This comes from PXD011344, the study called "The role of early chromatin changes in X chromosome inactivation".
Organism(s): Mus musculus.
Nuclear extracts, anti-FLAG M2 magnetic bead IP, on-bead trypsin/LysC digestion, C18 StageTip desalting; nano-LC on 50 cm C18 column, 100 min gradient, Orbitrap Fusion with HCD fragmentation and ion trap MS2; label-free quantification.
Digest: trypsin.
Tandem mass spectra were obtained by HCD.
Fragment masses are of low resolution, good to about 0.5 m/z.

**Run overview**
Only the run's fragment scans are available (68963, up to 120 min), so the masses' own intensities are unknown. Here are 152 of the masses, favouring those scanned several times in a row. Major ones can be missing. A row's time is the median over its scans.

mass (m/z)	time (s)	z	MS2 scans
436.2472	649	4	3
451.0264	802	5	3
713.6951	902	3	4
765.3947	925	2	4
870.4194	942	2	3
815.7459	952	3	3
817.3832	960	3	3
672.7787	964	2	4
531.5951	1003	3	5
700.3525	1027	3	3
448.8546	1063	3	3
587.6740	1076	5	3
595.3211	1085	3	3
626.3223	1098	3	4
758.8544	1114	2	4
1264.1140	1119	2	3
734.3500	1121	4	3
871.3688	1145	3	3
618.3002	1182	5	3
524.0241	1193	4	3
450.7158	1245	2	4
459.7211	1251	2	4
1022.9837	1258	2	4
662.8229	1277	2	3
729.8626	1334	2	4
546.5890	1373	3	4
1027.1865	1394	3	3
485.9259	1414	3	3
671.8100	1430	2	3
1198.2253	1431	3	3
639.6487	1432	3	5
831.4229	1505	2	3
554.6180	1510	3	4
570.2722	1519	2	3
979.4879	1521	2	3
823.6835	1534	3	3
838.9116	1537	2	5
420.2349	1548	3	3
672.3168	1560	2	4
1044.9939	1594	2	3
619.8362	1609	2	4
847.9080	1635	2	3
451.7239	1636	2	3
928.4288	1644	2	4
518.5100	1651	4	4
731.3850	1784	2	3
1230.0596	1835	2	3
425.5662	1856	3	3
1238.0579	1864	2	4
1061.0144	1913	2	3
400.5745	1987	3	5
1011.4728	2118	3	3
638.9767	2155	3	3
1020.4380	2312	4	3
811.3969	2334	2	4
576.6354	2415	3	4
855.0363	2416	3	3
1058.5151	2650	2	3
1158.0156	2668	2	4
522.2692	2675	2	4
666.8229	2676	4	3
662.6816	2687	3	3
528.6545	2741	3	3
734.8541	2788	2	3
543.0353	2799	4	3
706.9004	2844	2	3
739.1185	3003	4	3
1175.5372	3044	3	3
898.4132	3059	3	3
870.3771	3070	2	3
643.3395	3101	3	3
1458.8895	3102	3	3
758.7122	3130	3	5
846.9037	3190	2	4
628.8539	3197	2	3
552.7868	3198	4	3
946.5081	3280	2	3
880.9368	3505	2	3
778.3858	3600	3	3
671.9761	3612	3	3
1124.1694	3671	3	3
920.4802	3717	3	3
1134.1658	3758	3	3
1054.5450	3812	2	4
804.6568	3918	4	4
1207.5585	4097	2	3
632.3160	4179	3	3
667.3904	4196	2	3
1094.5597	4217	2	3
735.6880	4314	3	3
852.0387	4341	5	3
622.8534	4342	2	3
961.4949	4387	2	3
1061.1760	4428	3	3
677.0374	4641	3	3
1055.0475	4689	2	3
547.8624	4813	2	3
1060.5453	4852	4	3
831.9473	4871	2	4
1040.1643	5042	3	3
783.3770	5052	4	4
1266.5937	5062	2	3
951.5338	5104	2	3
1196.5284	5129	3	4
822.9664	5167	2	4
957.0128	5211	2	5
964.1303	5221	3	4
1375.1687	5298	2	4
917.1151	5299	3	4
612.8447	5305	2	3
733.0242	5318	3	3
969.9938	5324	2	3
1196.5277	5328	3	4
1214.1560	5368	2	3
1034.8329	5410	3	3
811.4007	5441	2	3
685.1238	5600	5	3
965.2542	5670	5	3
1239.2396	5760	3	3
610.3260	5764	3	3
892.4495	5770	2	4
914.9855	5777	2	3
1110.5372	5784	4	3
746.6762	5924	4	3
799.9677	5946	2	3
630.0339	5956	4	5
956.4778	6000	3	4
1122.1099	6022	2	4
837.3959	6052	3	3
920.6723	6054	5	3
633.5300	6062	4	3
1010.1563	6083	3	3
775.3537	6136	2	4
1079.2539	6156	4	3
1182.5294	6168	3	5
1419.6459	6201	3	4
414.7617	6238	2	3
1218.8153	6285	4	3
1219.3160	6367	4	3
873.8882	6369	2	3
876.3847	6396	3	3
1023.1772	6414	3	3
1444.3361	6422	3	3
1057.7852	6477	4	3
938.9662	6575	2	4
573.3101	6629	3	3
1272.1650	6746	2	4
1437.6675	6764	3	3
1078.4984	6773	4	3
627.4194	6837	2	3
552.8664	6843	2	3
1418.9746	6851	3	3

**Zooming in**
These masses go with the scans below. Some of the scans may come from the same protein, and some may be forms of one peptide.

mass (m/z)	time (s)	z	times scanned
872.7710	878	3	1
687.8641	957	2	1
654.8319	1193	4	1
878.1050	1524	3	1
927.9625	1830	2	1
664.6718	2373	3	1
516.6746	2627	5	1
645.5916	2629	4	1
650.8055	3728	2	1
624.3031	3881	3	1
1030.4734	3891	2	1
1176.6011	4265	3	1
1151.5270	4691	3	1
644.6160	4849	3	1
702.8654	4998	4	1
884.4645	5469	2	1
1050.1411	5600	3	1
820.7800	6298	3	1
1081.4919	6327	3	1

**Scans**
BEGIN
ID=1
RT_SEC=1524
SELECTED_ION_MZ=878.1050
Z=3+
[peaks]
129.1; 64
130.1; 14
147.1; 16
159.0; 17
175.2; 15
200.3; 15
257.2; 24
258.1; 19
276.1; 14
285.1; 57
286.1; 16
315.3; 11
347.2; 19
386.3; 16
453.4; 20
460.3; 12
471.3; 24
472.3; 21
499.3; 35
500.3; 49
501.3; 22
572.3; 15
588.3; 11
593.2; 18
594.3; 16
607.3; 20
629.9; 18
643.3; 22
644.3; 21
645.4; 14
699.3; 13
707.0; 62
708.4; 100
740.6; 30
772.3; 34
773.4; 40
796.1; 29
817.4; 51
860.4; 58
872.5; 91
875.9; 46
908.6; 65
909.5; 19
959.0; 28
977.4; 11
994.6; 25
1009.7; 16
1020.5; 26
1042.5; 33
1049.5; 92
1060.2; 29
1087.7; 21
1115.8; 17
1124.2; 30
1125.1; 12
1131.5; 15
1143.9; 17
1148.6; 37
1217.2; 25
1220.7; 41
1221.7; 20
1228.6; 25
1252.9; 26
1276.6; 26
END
Suggested sequence: KASVQMATPGAWKQQESSEQLAEK 99%
Interpreted peaks:
872.5	precursor-H2O 3+
908.6	y_16 2+
129.1	y_1-H2O
707.0	y_19 3+
860.4	y_15 2+
817.4	b_8
1148.6	y_10
1042.5	b_11
1124.2	y_20 2+
796.1	y_13 2+
1060.2	y_19 2+
1276.6	y_11
1252.9	y_23 2+
1020.5	y_9
994.6	y_18 2+
1217.2	y_22 2+
1228.6	b_12
347.2	y_3
1143.9	b_21 2+
159.0	imm. W
147.1	y_1
386.3	b_4
200.3	b_2
1131.5	y_10-NH3
276.1	y_2
699.3	b_7-NH3 or y_6-H2O
460.3	y_4
588.3	y_5

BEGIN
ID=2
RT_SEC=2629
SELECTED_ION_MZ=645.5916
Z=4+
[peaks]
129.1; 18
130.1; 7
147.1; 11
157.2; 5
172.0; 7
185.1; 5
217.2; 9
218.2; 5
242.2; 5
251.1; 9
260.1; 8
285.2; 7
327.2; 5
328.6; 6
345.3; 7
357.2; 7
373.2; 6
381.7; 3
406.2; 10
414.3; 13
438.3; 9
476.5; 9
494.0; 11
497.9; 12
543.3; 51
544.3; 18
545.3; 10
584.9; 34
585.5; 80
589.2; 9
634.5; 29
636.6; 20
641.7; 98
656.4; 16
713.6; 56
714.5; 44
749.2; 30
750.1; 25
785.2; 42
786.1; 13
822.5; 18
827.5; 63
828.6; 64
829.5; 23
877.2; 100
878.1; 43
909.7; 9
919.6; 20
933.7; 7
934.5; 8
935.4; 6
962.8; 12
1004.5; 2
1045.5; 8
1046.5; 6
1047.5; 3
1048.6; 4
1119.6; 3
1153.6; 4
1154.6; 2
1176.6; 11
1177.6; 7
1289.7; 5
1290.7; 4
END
Suggested sequence: RGSLELGNPSAAHLGDELKEVSTAK 99%
Interpreted peaks:
877.2	y_17 2+
828.6	y_16 2+
827.5	b_8
713.6	b_7
543.3	b_5
785.2	y_15 2+
749.2	y_14 2+
634.5	y_6
544.3	b_5 isotope
129.1	a_1 or y_1-H2O
656.4	b_6
414.3	b_4
962.8	y_19 2+
1176.6	y_11
147.1	y_1
406.2	y_4
589.2	y_11 2+
438.3	y_8 2+
909.7	b_18 2+
476.5	y_13 3+
357.2	b_7 2+
1177.6	y_11 isotope
1289.7	y_12
1290.7	b_13
1153.6	b_12
381.7	y_7 2+
1119.6	y_10
1154.6	b_12 isotope

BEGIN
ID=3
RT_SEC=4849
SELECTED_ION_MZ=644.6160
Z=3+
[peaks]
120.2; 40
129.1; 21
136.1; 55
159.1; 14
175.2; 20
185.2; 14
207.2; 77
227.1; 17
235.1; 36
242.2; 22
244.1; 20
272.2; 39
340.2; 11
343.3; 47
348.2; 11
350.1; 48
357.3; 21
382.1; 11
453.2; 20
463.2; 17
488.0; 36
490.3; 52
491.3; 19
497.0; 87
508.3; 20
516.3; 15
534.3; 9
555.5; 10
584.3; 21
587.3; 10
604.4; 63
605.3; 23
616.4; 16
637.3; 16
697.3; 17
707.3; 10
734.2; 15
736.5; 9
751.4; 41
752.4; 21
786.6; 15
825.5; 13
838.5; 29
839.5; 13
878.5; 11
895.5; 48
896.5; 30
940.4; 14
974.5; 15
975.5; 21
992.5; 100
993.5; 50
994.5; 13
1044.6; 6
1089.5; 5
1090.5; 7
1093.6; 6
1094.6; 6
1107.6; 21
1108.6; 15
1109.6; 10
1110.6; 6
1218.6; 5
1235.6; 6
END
Suggested sequence: AYDCMLQDPGSFNFAPR 99%
Interpreted peaks:
992.5	y_9
497.0	y_9 2+
207.2	a_2
604.4	y_5
136.1	imm. Y
490.3	y_4
993.5	y_9 isotope
895.5	y_8
350.1	b_3
343.3	y_3
751.4	y_6
120.2	imm. F
272.2	y_2
235.1	b_2
896.5	y_8 isotope
838.5	y_7
605.3	y_5 isotope
1107.6	y_10
975.5	y_9-NH3
584.3	b_5
752.4	y_6 isotope
453.2	b_4
175.2	y_1
491.3	y_4 isotope
697.3	b_6
786.6	b_14-H2O 2+
1108.6	y_10 isotope
974.5	y_9-H2O
940.4	b_8
839.5	y_7 isotope
825.5	b_7
878.5	y_8-NH3
587.3	y_5-NH3
1090.5	y_10-NH3
1094.6	b_10
1235.6	y_11
1218.6	y_11-NH3
1089.5	y_10-H2O

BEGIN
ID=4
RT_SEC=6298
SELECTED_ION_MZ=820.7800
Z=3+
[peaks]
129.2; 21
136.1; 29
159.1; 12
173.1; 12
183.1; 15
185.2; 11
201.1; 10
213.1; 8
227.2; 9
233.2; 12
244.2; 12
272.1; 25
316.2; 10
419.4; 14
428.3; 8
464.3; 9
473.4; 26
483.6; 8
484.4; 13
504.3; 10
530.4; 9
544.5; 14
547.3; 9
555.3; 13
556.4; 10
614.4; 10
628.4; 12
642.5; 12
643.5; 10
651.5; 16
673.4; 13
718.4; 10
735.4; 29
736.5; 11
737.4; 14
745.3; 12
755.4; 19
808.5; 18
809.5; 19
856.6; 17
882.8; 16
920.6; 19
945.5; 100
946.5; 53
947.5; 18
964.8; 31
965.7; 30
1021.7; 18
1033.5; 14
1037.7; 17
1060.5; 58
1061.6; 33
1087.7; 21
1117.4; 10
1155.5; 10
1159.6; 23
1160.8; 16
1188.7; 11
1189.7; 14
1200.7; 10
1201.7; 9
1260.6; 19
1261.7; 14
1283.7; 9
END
Suggested sequence: KELLASLTQCLTVDPLSTSVWR 99%
Interpreted peaks:
945.5	y_8
1060.5	y_9
946.5	y_8 isotope
1061.6	y_9 isotope
735.4	y_6
473.4	y_8 2+
1159.6	y_10
1087.7	b_10
755.4	b_7
1260.6	y_11
856.6	b_8
651.5	b_12 2+
1160.8	y_10 isotope
737.4	b_7-H2O
544.5	b_10 2+
1261.7	y_11 isotope
484.4	b_4
555.3	b_5
642.5	b_6 or b_12-H2O 2+
159.1	imm. W
736.5	y_6 isotope
614.4	a_6
1200.7	b_11
547.3	y_4
1283.7	b_12-H2O
1201.7	b_11 isotope

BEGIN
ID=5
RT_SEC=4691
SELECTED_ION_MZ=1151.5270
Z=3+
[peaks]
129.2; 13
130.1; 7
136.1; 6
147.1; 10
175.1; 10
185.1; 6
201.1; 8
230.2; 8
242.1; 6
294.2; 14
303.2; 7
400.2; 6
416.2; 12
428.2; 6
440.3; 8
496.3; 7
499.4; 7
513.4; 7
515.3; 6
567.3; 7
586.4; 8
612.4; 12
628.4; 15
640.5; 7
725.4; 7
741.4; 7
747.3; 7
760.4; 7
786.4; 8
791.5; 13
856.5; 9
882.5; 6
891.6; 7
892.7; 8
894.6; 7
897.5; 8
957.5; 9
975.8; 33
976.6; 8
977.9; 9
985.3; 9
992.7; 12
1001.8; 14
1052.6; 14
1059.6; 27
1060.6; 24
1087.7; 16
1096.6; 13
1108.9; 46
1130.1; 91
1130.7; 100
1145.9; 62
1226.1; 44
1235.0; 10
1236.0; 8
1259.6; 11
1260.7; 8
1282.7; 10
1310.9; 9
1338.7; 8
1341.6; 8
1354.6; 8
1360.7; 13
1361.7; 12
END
Suggested sequence: not identified

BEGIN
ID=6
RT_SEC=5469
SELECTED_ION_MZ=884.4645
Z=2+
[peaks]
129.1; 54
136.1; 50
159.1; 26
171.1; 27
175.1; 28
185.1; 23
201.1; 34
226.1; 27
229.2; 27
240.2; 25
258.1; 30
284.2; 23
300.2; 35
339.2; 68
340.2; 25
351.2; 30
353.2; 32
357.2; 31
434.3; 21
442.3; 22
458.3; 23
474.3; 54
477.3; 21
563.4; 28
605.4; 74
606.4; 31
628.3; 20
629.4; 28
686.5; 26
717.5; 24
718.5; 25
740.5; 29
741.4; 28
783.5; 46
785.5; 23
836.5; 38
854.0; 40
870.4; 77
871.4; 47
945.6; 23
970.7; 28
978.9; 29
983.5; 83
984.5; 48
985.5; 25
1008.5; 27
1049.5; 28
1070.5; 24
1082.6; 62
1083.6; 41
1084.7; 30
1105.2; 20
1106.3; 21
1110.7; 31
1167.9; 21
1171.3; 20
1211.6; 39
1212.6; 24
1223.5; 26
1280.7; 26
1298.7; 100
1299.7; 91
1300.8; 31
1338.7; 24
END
Suggested sequence: IGLSVSEVISGYEIACK 99%
Interpreted peaks:
1298.7	y_12
1299.7	y_12 isotope
983.5	y_9
870.4	y_8
1082.6	y_10
129.1	y_1-H2O
136.1	imm. Y
984.5	y_9 isotope
871.4	y_8 isotope
783.5	y_7
1083.6	y_10 isotope
1211.6	y_11
353.2	b_4-H2O
563.4	y_5
171.1	b_2
1280.7	y_12-H2O
686.5	b_7
1212.6	y_11 isotope
284.2	b_3
785.5	b_8
442.3	a_5
434.3	y_4

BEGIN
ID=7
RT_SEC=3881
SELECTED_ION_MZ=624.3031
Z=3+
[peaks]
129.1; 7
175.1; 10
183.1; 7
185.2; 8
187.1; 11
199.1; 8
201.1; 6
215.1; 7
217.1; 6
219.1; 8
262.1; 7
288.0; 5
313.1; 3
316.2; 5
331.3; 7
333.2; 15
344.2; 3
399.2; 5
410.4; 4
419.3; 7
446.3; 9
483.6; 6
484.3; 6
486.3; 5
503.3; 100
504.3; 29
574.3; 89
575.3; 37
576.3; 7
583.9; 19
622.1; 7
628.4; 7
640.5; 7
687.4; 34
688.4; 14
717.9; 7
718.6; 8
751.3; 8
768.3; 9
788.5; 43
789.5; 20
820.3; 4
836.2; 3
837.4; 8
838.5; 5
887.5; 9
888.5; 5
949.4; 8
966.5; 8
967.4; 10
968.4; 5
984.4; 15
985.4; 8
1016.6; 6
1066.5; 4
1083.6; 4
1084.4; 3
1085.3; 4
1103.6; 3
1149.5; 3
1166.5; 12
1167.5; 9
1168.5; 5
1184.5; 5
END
Suggested sequence: MSSNSNFSEVTLAGLASR 99%
Interpreted peaks:
503.3	y_5
574.3	y_6
788.5	y_8
575.3	y_6 isotope
687.4	y_7
504.3	y_5 isotope
789.5	y_8 isotope
583.9	b_11-H2O 2+
333.2	y_3
984.4	b_9
688.4	y_7 isotope
1166.5	b_11-H2O
175.1	y_1
967.4	b_9-NH3
446.3	y_4
887.5	y_9
1167.5	b_11-H2O isotope
768.3	b_7
219.1	b_2
751.3	b_7-NH3
985.4	b_9 isotope
837.4	b_8-H2O
262.1	y_2
201.1	b_2-H2O
1016.6	y_10
316.2	y_3-NH3
888.5	y_9 isotope
968.4	b_9-NH3 isotope
1184.5	b_11
486.3	y_5-NH3
838.5	b_8-H2O isotope
1083.6	b_10
1103.6	y_11
344.2	y_7 2+

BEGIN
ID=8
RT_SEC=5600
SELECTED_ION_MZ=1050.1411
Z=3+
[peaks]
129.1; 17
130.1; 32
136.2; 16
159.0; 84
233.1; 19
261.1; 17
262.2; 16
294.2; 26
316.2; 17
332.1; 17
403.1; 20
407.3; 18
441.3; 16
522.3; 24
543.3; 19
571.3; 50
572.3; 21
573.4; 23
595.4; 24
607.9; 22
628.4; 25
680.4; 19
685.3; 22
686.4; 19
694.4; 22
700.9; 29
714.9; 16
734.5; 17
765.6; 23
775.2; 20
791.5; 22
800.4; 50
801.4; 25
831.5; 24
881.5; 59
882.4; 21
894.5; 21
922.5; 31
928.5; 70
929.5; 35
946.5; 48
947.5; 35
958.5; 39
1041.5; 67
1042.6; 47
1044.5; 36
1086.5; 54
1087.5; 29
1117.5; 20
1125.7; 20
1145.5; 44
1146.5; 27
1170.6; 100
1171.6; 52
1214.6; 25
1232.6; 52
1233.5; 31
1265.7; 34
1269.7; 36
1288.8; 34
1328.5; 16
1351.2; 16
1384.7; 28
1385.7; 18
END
Suggested sequence: WRDLPYDQASWESEDVEIQDYDLFK with an M+1 precursor 50%; else WRDLPYDQASWESEDVEIQ(+0.98)DYDLFK 15%; else WRDLPYDQ(+0.98)ASWESEDVEIQDYDLFK 15%; else anything else 20%
Interpreted peaks (first sequence):
1170.6	y_9
159.0	imm. W
928.5	y_7
1041.5	y_8
1232.6	b_10
1171.6	y_9 isotope
800.4	y_6
571.3	b_4
946.5	b_7
1042.6	y_8 isotope
1145.5	b_9
958.5	y_15 2+
1269.7	y_10
929.5	y_7 isotope
947.5	b_7 isotope
1233.5	b_10 isotope
1384.7	y_11
1146.5	b_9 isotope
294.2	y_2
1214.6	b_10-H2O
801.4	y_6 isotope
831.5	b_6
522.3	y_4
765.6	b_12-H2O 2+
573.4	b_9 2+
685.3	y_5
572.3	b_4 isotope
543.3	a_4
1385.7	y_11 isotope
407.3	y_3
129.1	y_1-H2O
136.2	imm. Y
441.3	b_3-NH3

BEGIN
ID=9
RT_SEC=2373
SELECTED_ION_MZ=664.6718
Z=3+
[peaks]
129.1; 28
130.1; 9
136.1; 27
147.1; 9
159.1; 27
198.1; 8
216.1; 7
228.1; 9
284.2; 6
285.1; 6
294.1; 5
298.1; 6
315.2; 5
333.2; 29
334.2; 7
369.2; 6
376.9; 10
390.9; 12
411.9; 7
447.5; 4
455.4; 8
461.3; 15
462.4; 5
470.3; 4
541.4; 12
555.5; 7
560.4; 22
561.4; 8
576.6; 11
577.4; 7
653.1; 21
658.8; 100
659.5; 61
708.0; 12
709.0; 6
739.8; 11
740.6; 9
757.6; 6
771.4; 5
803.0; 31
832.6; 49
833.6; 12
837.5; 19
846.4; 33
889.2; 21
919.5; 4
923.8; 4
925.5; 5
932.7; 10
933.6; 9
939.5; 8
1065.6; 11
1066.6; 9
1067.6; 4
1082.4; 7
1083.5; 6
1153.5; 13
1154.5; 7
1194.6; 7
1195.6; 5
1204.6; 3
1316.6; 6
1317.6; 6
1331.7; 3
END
Suggested sequence: QSIGQFHEGDAYVVKWK 99%
Interpreted peaks:
658.8	precursor-H2O 3+
659.5	y_5
832.6	y_14 2+
333.2	y_2
129.1	y_1-H2O
136.1	imm. Y
159.1	imm. W
560.4	y_4
889.2	y_15 2+
461.3	y_3
1153.5	b_11-NH3
541.4	b_10-H2O 2+
708.0	b_13-H2O 2+
1065.6	y_9
739.8	y_12 2+
932.7	y_16 2+
1066.6	y_9 isotope
147.1	y_1
455.4	b_8-H2O 2+
198.1	b_2-H2O
561.4	y_4 isotope
1154.5	b_11-NH3 isotope
1082.4	b_10-NH3
216.1	b_2
411.9	y_6 2+
1194.6	y_10
1316.6	b_12-NH3
1317.6	b_12-NH3 isotope
369.2	b_4-NH3
315.2	y_2-H2O
462.4	y_3 isotope
1195.6	y_10 isotope
1331.7	y_11

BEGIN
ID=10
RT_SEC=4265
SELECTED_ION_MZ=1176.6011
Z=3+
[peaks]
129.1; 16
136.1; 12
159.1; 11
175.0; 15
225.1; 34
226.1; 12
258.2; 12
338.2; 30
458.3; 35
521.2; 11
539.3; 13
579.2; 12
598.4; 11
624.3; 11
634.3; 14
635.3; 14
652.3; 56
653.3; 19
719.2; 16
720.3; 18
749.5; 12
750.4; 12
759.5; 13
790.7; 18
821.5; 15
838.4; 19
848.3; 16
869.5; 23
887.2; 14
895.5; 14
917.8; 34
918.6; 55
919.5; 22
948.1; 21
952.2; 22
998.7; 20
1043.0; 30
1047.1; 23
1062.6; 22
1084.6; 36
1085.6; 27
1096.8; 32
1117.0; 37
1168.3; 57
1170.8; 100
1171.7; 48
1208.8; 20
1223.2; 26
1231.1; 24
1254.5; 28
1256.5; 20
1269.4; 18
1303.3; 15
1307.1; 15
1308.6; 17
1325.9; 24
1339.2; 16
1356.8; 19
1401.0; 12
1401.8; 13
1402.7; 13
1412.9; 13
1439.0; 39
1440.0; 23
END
Suggested sequence: SHLSNLPNYAAFQHIPFQAHGLPEVSVDSPVR 90%
Interpreted peaks:
1170.8	precursor-H2O 3+
652.3	b_6
1439.0	y_26 2+
1084.6	y_10
458.3	y_4
917.8	y_17 2+
225.1	b_2
338.2	b_3
1043.0	y_19 2+
1254.5	y_12
1085.6	y_10 isotope
869.5	y_16 2+
653.3	b_6 isotope
175.0	y_1
634.3	b_6-H2O
635.3	b_6-NH3
539.3	b_5
759.5	y_7
136.1	imm. Y
749.5	b_7
624.3	a_6
521.2	b_5-H2O

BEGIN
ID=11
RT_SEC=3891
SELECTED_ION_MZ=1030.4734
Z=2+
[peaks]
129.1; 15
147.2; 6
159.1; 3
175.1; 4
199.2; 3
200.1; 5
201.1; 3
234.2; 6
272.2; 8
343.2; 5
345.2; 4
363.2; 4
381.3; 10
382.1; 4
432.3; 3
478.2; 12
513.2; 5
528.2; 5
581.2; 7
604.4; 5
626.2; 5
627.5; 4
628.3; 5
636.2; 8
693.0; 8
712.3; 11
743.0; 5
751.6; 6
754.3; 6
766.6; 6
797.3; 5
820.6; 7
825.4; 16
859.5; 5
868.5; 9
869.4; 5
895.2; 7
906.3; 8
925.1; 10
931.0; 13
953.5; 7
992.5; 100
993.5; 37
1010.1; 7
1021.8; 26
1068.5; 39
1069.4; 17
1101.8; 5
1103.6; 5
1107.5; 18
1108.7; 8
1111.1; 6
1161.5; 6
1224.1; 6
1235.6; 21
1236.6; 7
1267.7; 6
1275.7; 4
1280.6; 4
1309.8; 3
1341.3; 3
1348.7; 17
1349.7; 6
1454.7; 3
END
Against scan 3, this peptide measures about 128.11 Da heavier. Recurring here: scan 3's y_1, y_2, y_3, y_5, y_6, y_9, y_10 and y_11. Shifted by that mass: that scan's b_2 to 363.2 (b_3 here), b_3 to 478.2 (b_4 here), b_4 to 581.2 (b_5 here), b_5 to 712.3 (b_6 here), b_6 to 825.4 (b_7 here).
Suggested sequence: KAYDCMLQDPGSFNFAPR 99%
Interpreted peaks:
992.5	y_9
1068.5	b_9
993.5	y_9 isotope
1021.8	precursor-H2O 2+
1235.6	y_11
1107.5	y_10
1069.4	b_9 isotope
1348.7	y_12
825.4	b_7
931.0	y_16 2+
478.2	b_4
712.3	b_6
1108.7	y_10 isotope
272.2	y_2
953.5	b_8
581.2	b_5
1236.6	y_11 isotope
1349.7	y_12 isotope
751.6	y_6
343.2	y_3
604.4	y_5
200.1	b_2
363.2	b_3
175.1	y_1
345.2	b_3-H2O

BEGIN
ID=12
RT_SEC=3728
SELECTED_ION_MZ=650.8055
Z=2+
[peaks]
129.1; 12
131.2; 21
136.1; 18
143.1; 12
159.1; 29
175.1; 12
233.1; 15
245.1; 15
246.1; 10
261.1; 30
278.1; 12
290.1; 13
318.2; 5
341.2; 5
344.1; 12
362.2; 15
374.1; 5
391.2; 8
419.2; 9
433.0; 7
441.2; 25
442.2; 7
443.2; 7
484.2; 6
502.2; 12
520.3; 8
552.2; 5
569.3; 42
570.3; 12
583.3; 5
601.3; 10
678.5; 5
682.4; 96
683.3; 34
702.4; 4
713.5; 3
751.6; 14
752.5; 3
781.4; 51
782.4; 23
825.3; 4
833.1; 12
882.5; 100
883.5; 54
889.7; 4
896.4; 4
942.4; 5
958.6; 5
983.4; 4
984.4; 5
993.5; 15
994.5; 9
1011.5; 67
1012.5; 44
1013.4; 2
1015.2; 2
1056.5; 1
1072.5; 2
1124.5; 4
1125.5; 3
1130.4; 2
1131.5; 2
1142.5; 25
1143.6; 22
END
Suggested sequence: SAMETVLQYCR 99%
Interpreted peaks:
882.5	y_7
682.4	y_5
1011.5	y_8
883.5	y_7 isotope
781.4	y_6
1012.5	y_8 isotope
569.3	y_4
683.3	y_5 isotope
261.1	y_2-NH3
159.1	b_2
441.2	y_3
1142.5	y_9
782.4	y_6 isotope
1143.6	y_9 isotope
131.2	a_2
136.1	imm. Y
993.5	y_8-H2O
290.1	b_3
175.1	y_1
502.2	b_5-H2O
278.1	y_2
570.3	y_4 isotope
601.3	b_6-H2O
419.2	b_4
520.3	b_5
442.2	y_3 isotope
552.2	y_4-NH3
1124.5	y_9-H2O

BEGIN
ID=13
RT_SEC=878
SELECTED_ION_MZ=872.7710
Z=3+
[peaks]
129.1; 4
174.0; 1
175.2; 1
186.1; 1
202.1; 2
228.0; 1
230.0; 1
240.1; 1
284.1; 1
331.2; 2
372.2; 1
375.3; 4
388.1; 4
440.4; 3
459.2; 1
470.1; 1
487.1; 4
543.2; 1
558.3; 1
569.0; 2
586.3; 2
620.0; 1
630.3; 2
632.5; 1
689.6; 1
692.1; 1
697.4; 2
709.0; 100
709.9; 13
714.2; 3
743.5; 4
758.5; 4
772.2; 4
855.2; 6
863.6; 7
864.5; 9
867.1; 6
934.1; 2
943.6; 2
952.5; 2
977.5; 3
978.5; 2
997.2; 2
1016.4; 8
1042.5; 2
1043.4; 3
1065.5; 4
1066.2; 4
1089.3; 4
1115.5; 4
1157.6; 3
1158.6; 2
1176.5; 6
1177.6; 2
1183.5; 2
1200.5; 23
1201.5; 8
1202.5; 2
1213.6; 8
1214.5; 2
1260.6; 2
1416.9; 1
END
Suggested sequence: NSGEVVQQKDDPRADVKPYDVTR 99%
Interpreted peaks:
709.0	y_12 2+
1200.5	b_11
1201.5	b_11 isotope
375.3	y_3
388.1	b_4
1065.5	y_18 2+
487.1	b_5
714.2	b_7
977.5	y_8
978.5	y_8 isotope

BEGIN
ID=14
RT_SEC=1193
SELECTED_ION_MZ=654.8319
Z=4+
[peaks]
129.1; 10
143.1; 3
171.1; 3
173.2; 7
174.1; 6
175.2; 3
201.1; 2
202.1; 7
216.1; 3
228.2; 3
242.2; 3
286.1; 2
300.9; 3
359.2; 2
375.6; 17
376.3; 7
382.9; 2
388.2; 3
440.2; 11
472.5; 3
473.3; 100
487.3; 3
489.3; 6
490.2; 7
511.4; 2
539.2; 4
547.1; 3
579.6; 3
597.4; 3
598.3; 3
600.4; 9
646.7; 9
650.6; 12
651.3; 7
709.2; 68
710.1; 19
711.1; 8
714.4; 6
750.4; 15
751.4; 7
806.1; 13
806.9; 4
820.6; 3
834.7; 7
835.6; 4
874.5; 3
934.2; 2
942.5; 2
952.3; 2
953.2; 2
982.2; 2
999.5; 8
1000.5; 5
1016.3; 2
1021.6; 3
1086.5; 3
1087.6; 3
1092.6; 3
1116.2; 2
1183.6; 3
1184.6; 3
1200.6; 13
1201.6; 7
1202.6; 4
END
The same neutral mass as scan 13, at another charge, but 5 min later. Recurring here: that scan's b_4, b_5, b_7, b_11 and y_12 2+.
Suggested sequence: NSGEVVQQKDDPRADVKPYDVTR 99%
Interpreted peaks:
473.3	y_12 3+
709.2	y_12 2+
375.6	y_6 2+
750.4	y_6
1200.6	b_11
806.1	y_21 3+
650.6	precursor-H2O 4+
440.2	y_7 2+
1201.6	b_11 isotope
490.2	y_4
751.4	y_6 isotope
202.1	b_2
489.3	y_8 2+
714.4	b_7
388.2	b_4
1183.6	b_11-NH3
820.6	b_15 2+
487.3	b_5
1092.6	y_9
242.2	b_3-NH3
1184.6	b_11-NH3 isotope
934.2	b_17 2+
1016.3	y_17 2+

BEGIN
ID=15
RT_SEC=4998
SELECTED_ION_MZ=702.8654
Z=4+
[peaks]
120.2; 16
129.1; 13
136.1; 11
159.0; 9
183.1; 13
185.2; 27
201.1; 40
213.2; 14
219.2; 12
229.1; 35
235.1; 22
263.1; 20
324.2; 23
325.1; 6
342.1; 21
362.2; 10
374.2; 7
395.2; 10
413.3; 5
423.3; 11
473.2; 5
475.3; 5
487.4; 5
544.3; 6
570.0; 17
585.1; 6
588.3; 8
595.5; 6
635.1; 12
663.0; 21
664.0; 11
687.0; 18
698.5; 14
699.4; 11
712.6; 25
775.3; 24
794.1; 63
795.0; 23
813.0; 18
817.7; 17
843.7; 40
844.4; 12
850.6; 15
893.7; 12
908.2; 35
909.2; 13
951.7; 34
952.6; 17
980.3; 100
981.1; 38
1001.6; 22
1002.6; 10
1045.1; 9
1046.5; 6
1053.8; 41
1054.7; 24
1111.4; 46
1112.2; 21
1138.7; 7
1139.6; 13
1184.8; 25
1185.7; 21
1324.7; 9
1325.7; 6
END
Suggested sequence: EVLVFDFGSEVYVWHGKEVTLAQR 99%
Interpreted peaks:
980.3	y_17 2+
794.1	y_13 2+
1111.4	y_19 2+ or b_19 2+
1053.8	y_18 2+
201.1	a_2
843.7	y_14 2+
229.1	b_2
908.2	y_15 2+
951.7	y_16 2+
712.6	y_12 2+
1184.8	y_20 2+
324.2	b_3-H2O
1001.6	y_9
342.1	b_3
663.0	y_11 2+
570.0	y_10 2+
120.2	imm. F
850.6	b_7
698.5	precursor-H2O 4+
136.1	imm. Y
423.3	b_4-H2O
1002.6	y_9 isotope
159.0	imm. W
1324.7	y_11
588.3	y_5 or b_5
374.2	y_3
1138.7	y_10
1325.7	y_11 isotope
475.3	y_12 3+
473.2	y_8 2+
413.3	a_4
487.4	y_4

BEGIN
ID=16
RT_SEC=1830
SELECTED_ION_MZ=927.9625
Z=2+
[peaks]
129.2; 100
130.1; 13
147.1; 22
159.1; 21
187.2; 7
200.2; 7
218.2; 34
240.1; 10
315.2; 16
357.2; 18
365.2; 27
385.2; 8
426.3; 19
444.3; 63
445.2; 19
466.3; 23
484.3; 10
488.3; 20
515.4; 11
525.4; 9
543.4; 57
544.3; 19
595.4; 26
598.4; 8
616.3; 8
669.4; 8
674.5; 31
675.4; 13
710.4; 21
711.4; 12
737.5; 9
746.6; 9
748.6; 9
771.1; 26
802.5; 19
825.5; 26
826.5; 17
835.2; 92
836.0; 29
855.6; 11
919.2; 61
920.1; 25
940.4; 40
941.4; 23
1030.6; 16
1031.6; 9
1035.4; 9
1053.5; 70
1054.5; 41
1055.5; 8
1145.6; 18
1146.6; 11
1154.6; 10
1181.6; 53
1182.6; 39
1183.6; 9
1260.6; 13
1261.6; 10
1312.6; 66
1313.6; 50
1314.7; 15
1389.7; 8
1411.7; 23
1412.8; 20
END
Suggested sequence: SVKEVMKLDDDETFAK 99%
Interpreted peaks:
129.2	y_1-H2O
835.2	y_14 2+
1053.5	y_9
1312.6	y_11
444.3	b_4
919.2	precursor-H2O 2+
543.4	b_5
1181.6	y_10
1313.6	y_11 isotope
1054.5	y_9 isotope
940.4	y_8
1182.6	y_10 isotope
218.2	y_2
674.5	b_6
365.2	y_3
595.4	y_5
771.1	y_13 2+
825.5	y_7
1411.7	y_12
941.4	y_8 isotope
466.3	y_4
147.1	y_1
710.4	y_6
159.1	a_2
1412.8	y_12 isotope
426.3	b_4-H2O
544.3	b_5 isotope
802.5	b_7
445.2	b_4 isotope
1145.6	b_10
826.5	y_7 isotope
315.2	b_3
1030.6	b_9
1260.6	b_11
675.4	b_6 isotope
711.4	y_6 isotope
515.4	a_5
1146.6	b_10 isotope
1261.6	b_11 isotope
525.4	b_5-H2O
1031.6	b_9 isotope
1389.7	b_12
187.2	b_2
200.2	y_2-H2O

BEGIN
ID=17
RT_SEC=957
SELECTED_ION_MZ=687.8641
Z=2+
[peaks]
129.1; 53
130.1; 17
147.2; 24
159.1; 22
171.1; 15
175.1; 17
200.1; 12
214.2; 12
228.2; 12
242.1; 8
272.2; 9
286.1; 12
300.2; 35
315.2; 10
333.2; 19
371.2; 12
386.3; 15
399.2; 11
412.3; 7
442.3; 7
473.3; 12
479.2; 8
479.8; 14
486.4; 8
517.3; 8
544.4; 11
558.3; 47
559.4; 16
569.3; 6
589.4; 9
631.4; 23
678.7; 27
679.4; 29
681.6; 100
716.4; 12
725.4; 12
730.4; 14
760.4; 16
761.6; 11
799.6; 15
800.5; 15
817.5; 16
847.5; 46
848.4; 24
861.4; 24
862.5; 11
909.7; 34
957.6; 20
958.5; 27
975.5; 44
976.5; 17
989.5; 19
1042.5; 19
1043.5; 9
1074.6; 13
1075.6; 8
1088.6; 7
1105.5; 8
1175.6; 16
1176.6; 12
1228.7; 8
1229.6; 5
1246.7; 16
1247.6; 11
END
Compared with scan 1, the neutral mass is about 1257.58 Da lighter. The peaks in common include that scan's b_2, b_4, b_8, b_11, b_12 and y_1.
Suggested sequence: KASVQMATPGAWK 99%
Interpreted peaks:
129.1	y_1-H2O
558.3	y_5
861.4	y_8
147.2	y_1
159.1	imm. W
1042.5	b_11
989.5	y_9
333.2	y_2
559.4	y_5 isotope
1175.6	y_11
1246.7	y_12
817.5	b_8
386.3	b_4
730.4	y_7
716.4	b_7
1176.6	y_11 isotope
200.1	b_2
1247.6	y_12 isotope
862.5	y_8 isotope
315.2	y_2-H2O
1043.5	b_11 isotope
1228.7	b_12
1088.6	y_10

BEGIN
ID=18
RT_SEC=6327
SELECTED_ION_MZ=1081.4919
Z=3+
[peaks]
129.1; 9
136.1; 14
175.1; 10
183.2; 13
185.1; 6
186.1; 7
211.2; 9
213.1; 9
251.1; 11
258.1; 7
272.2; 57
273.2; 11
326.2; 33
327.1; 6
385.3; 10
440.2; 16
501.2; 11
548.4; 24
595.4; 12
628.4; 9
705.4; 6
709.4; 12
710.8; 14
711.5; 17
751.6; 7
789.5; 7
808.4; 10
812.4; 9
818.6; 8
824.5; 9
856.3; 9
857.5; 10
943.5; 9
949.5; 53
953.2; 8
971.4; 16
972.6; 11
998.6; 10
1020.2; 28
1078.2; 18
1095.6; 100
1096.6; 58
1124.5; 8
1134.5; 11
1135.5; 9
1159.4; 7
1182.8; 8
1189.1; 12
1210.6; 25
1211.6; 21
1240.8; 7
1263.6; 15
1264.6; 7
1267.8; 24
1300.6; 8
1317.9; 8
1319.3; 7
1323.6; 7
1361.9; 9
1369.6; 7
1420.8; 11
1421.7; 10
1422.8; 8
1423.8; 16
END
Suggested sequence: HLWNGTFDYENCDINPLDPGECNPLIPR 99%
Interpreted peaks:
1095.6	y_10
1096.6	y_10 isotope
272.2	y_2
1210.6	y_11
548.4	y_10 2+
1267.8	y_22 2+ or b_22 2+
1211.6	y_11 isotope
971.4	b_8
1263.6	b_10
136.1	imm. Y
595.4	y_5
709.4	y_6
1134.5	b_9
1420.8	y_13
251.1	b_2
972.6	b_8 isotope
998.6	y_9
385.3	y_3
175.1	y_1
1421.7	y_13 isotope
812.4	y_7
1135.5	b_9 isotope
856.3	b_7
824.5	y_15 2+
1264.6	b_10 isotope
1323.6	y_12

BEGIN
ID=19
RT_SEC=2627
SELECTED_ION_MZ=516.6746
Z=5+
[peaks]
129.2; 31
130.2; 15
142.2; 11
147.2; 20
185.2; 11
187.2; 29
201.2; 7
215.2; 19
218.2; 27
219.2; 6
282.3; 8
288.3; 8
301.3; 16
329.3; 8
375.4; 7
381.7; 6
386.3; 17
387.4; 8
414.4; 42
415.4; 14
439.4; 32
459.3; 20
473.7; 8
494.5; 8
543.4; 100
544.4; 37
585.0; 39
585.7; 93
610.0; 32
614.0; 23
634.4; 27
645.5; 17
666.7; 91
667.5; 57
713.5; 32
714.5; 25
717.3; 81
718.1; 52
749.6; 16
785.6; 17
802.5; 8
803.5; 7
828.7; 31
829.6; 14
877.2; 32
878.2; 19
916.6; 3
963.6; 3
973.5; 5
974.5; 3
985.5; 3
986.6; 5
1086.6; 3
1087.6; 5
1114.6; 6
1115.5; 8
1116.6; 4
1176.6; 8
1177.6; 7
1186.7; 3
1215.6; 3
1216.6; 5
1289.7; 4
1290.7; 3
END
Same neutral mass as scan 2, at another charge and at about the same time. Recurring here: scan 2's y_1, y_6, y_7 2+, y_11, y_12, y_14 2+, y_16 2+ and y_17 2+.
Suggested sequence: RGSLELGNPSAAHLGDELKEVSTAK 99%
Interpreted peaks:
543.4	b_5
414.4	b_4
585.0	y_17 3+
544.4	b_5 isotope
713.5	b_7
877.2	y_17 2+
129.2	a_1
828.7	y_16 2+
634.4	y_6
218.2	y_2
147.2	y_1
645.5	y_12 2+
386.3	a_4
749.6	y_14 2+
301.3	b_3 or y_3-H2O
415.4	b_4 isotope
1176.6	y_11
201.2	y_2-NH3
1177.6	y_11 isotope
381.7	y_7 2+
1087.6	b_21 2+
986.6	y_9-H2O
973.5	b_19 2+
1289.7	y_12

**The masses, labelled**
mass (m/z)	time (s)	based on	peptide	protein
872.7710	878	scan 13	NSGEVVQQKDDPRADVKPYDVTR	Svil
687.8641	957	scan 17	KASVQMATPGAWK	Svil
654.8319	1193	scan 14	NSGEVVQQKDDPRADVKPYDVTR	Svil
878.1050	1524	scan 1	KASVQMATPGAWKQQESSEQLAEK	Svil
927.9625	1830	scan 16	SVKEVMKLDDDETFAK	Svil
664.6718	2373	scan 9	QSIGQFHEGDAYVVKWK	Svil
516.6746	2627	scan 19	RGSLELGNPSAAHLGDELKEVSTAK	Svil
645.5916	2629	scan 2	RGSLELGNPSAAHLGDELKEVSTAK	Svil
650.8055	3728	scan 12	SAMETVLQYCR	Svil
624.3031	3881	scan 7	MSSNSNFSEVTLAGLASR	Svil
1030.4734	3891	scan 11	KAYDCMLQDPGSFNFAPR	Svil
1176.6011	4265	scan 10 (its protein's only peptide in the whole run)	SHLSNLPNYAAFQHIPFQAHGLPEVSVDSPVR	Usp6nl (rests on one peptide)
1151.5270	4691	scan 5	unknown	-
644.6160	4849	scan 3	AYDCMLQDPGSFNFAPR	Svil
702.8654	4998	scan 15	EVLVFDFGSEVYVWHGKEVTLAQR	Svil
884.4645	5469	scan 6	IGLSVSEVISGYEIACK	Cct8
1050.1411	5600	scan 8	WRDLPYDQASWESEDVEIQDYDLFK with an M+1 precursor (only a guess)	Chd4, if the peptide is right
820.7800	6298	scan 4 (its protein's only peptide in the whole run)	KELLASLTQCLTVDPLSTSVWR	Tmem214 (rests on one peptide)
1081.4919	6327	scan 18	HLWNGTFDYENCDINPLDPGECNPLIPR	Svil

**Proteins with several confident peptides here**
- Scans 1, 2, 3, 7, 9, 11, 12, 13, 14, 15, 16, 17, 18 and 19: 12 peptides of Supervillin (Svil, Q8K4L3). These scans cover residues 958-982, 1029-1052, 1251-1266, 1354-1371, 1549-1572, 1581-1608, 1648-1670, 1726-1742, 1941-1958 and 2038-2048 of its 2170 residues.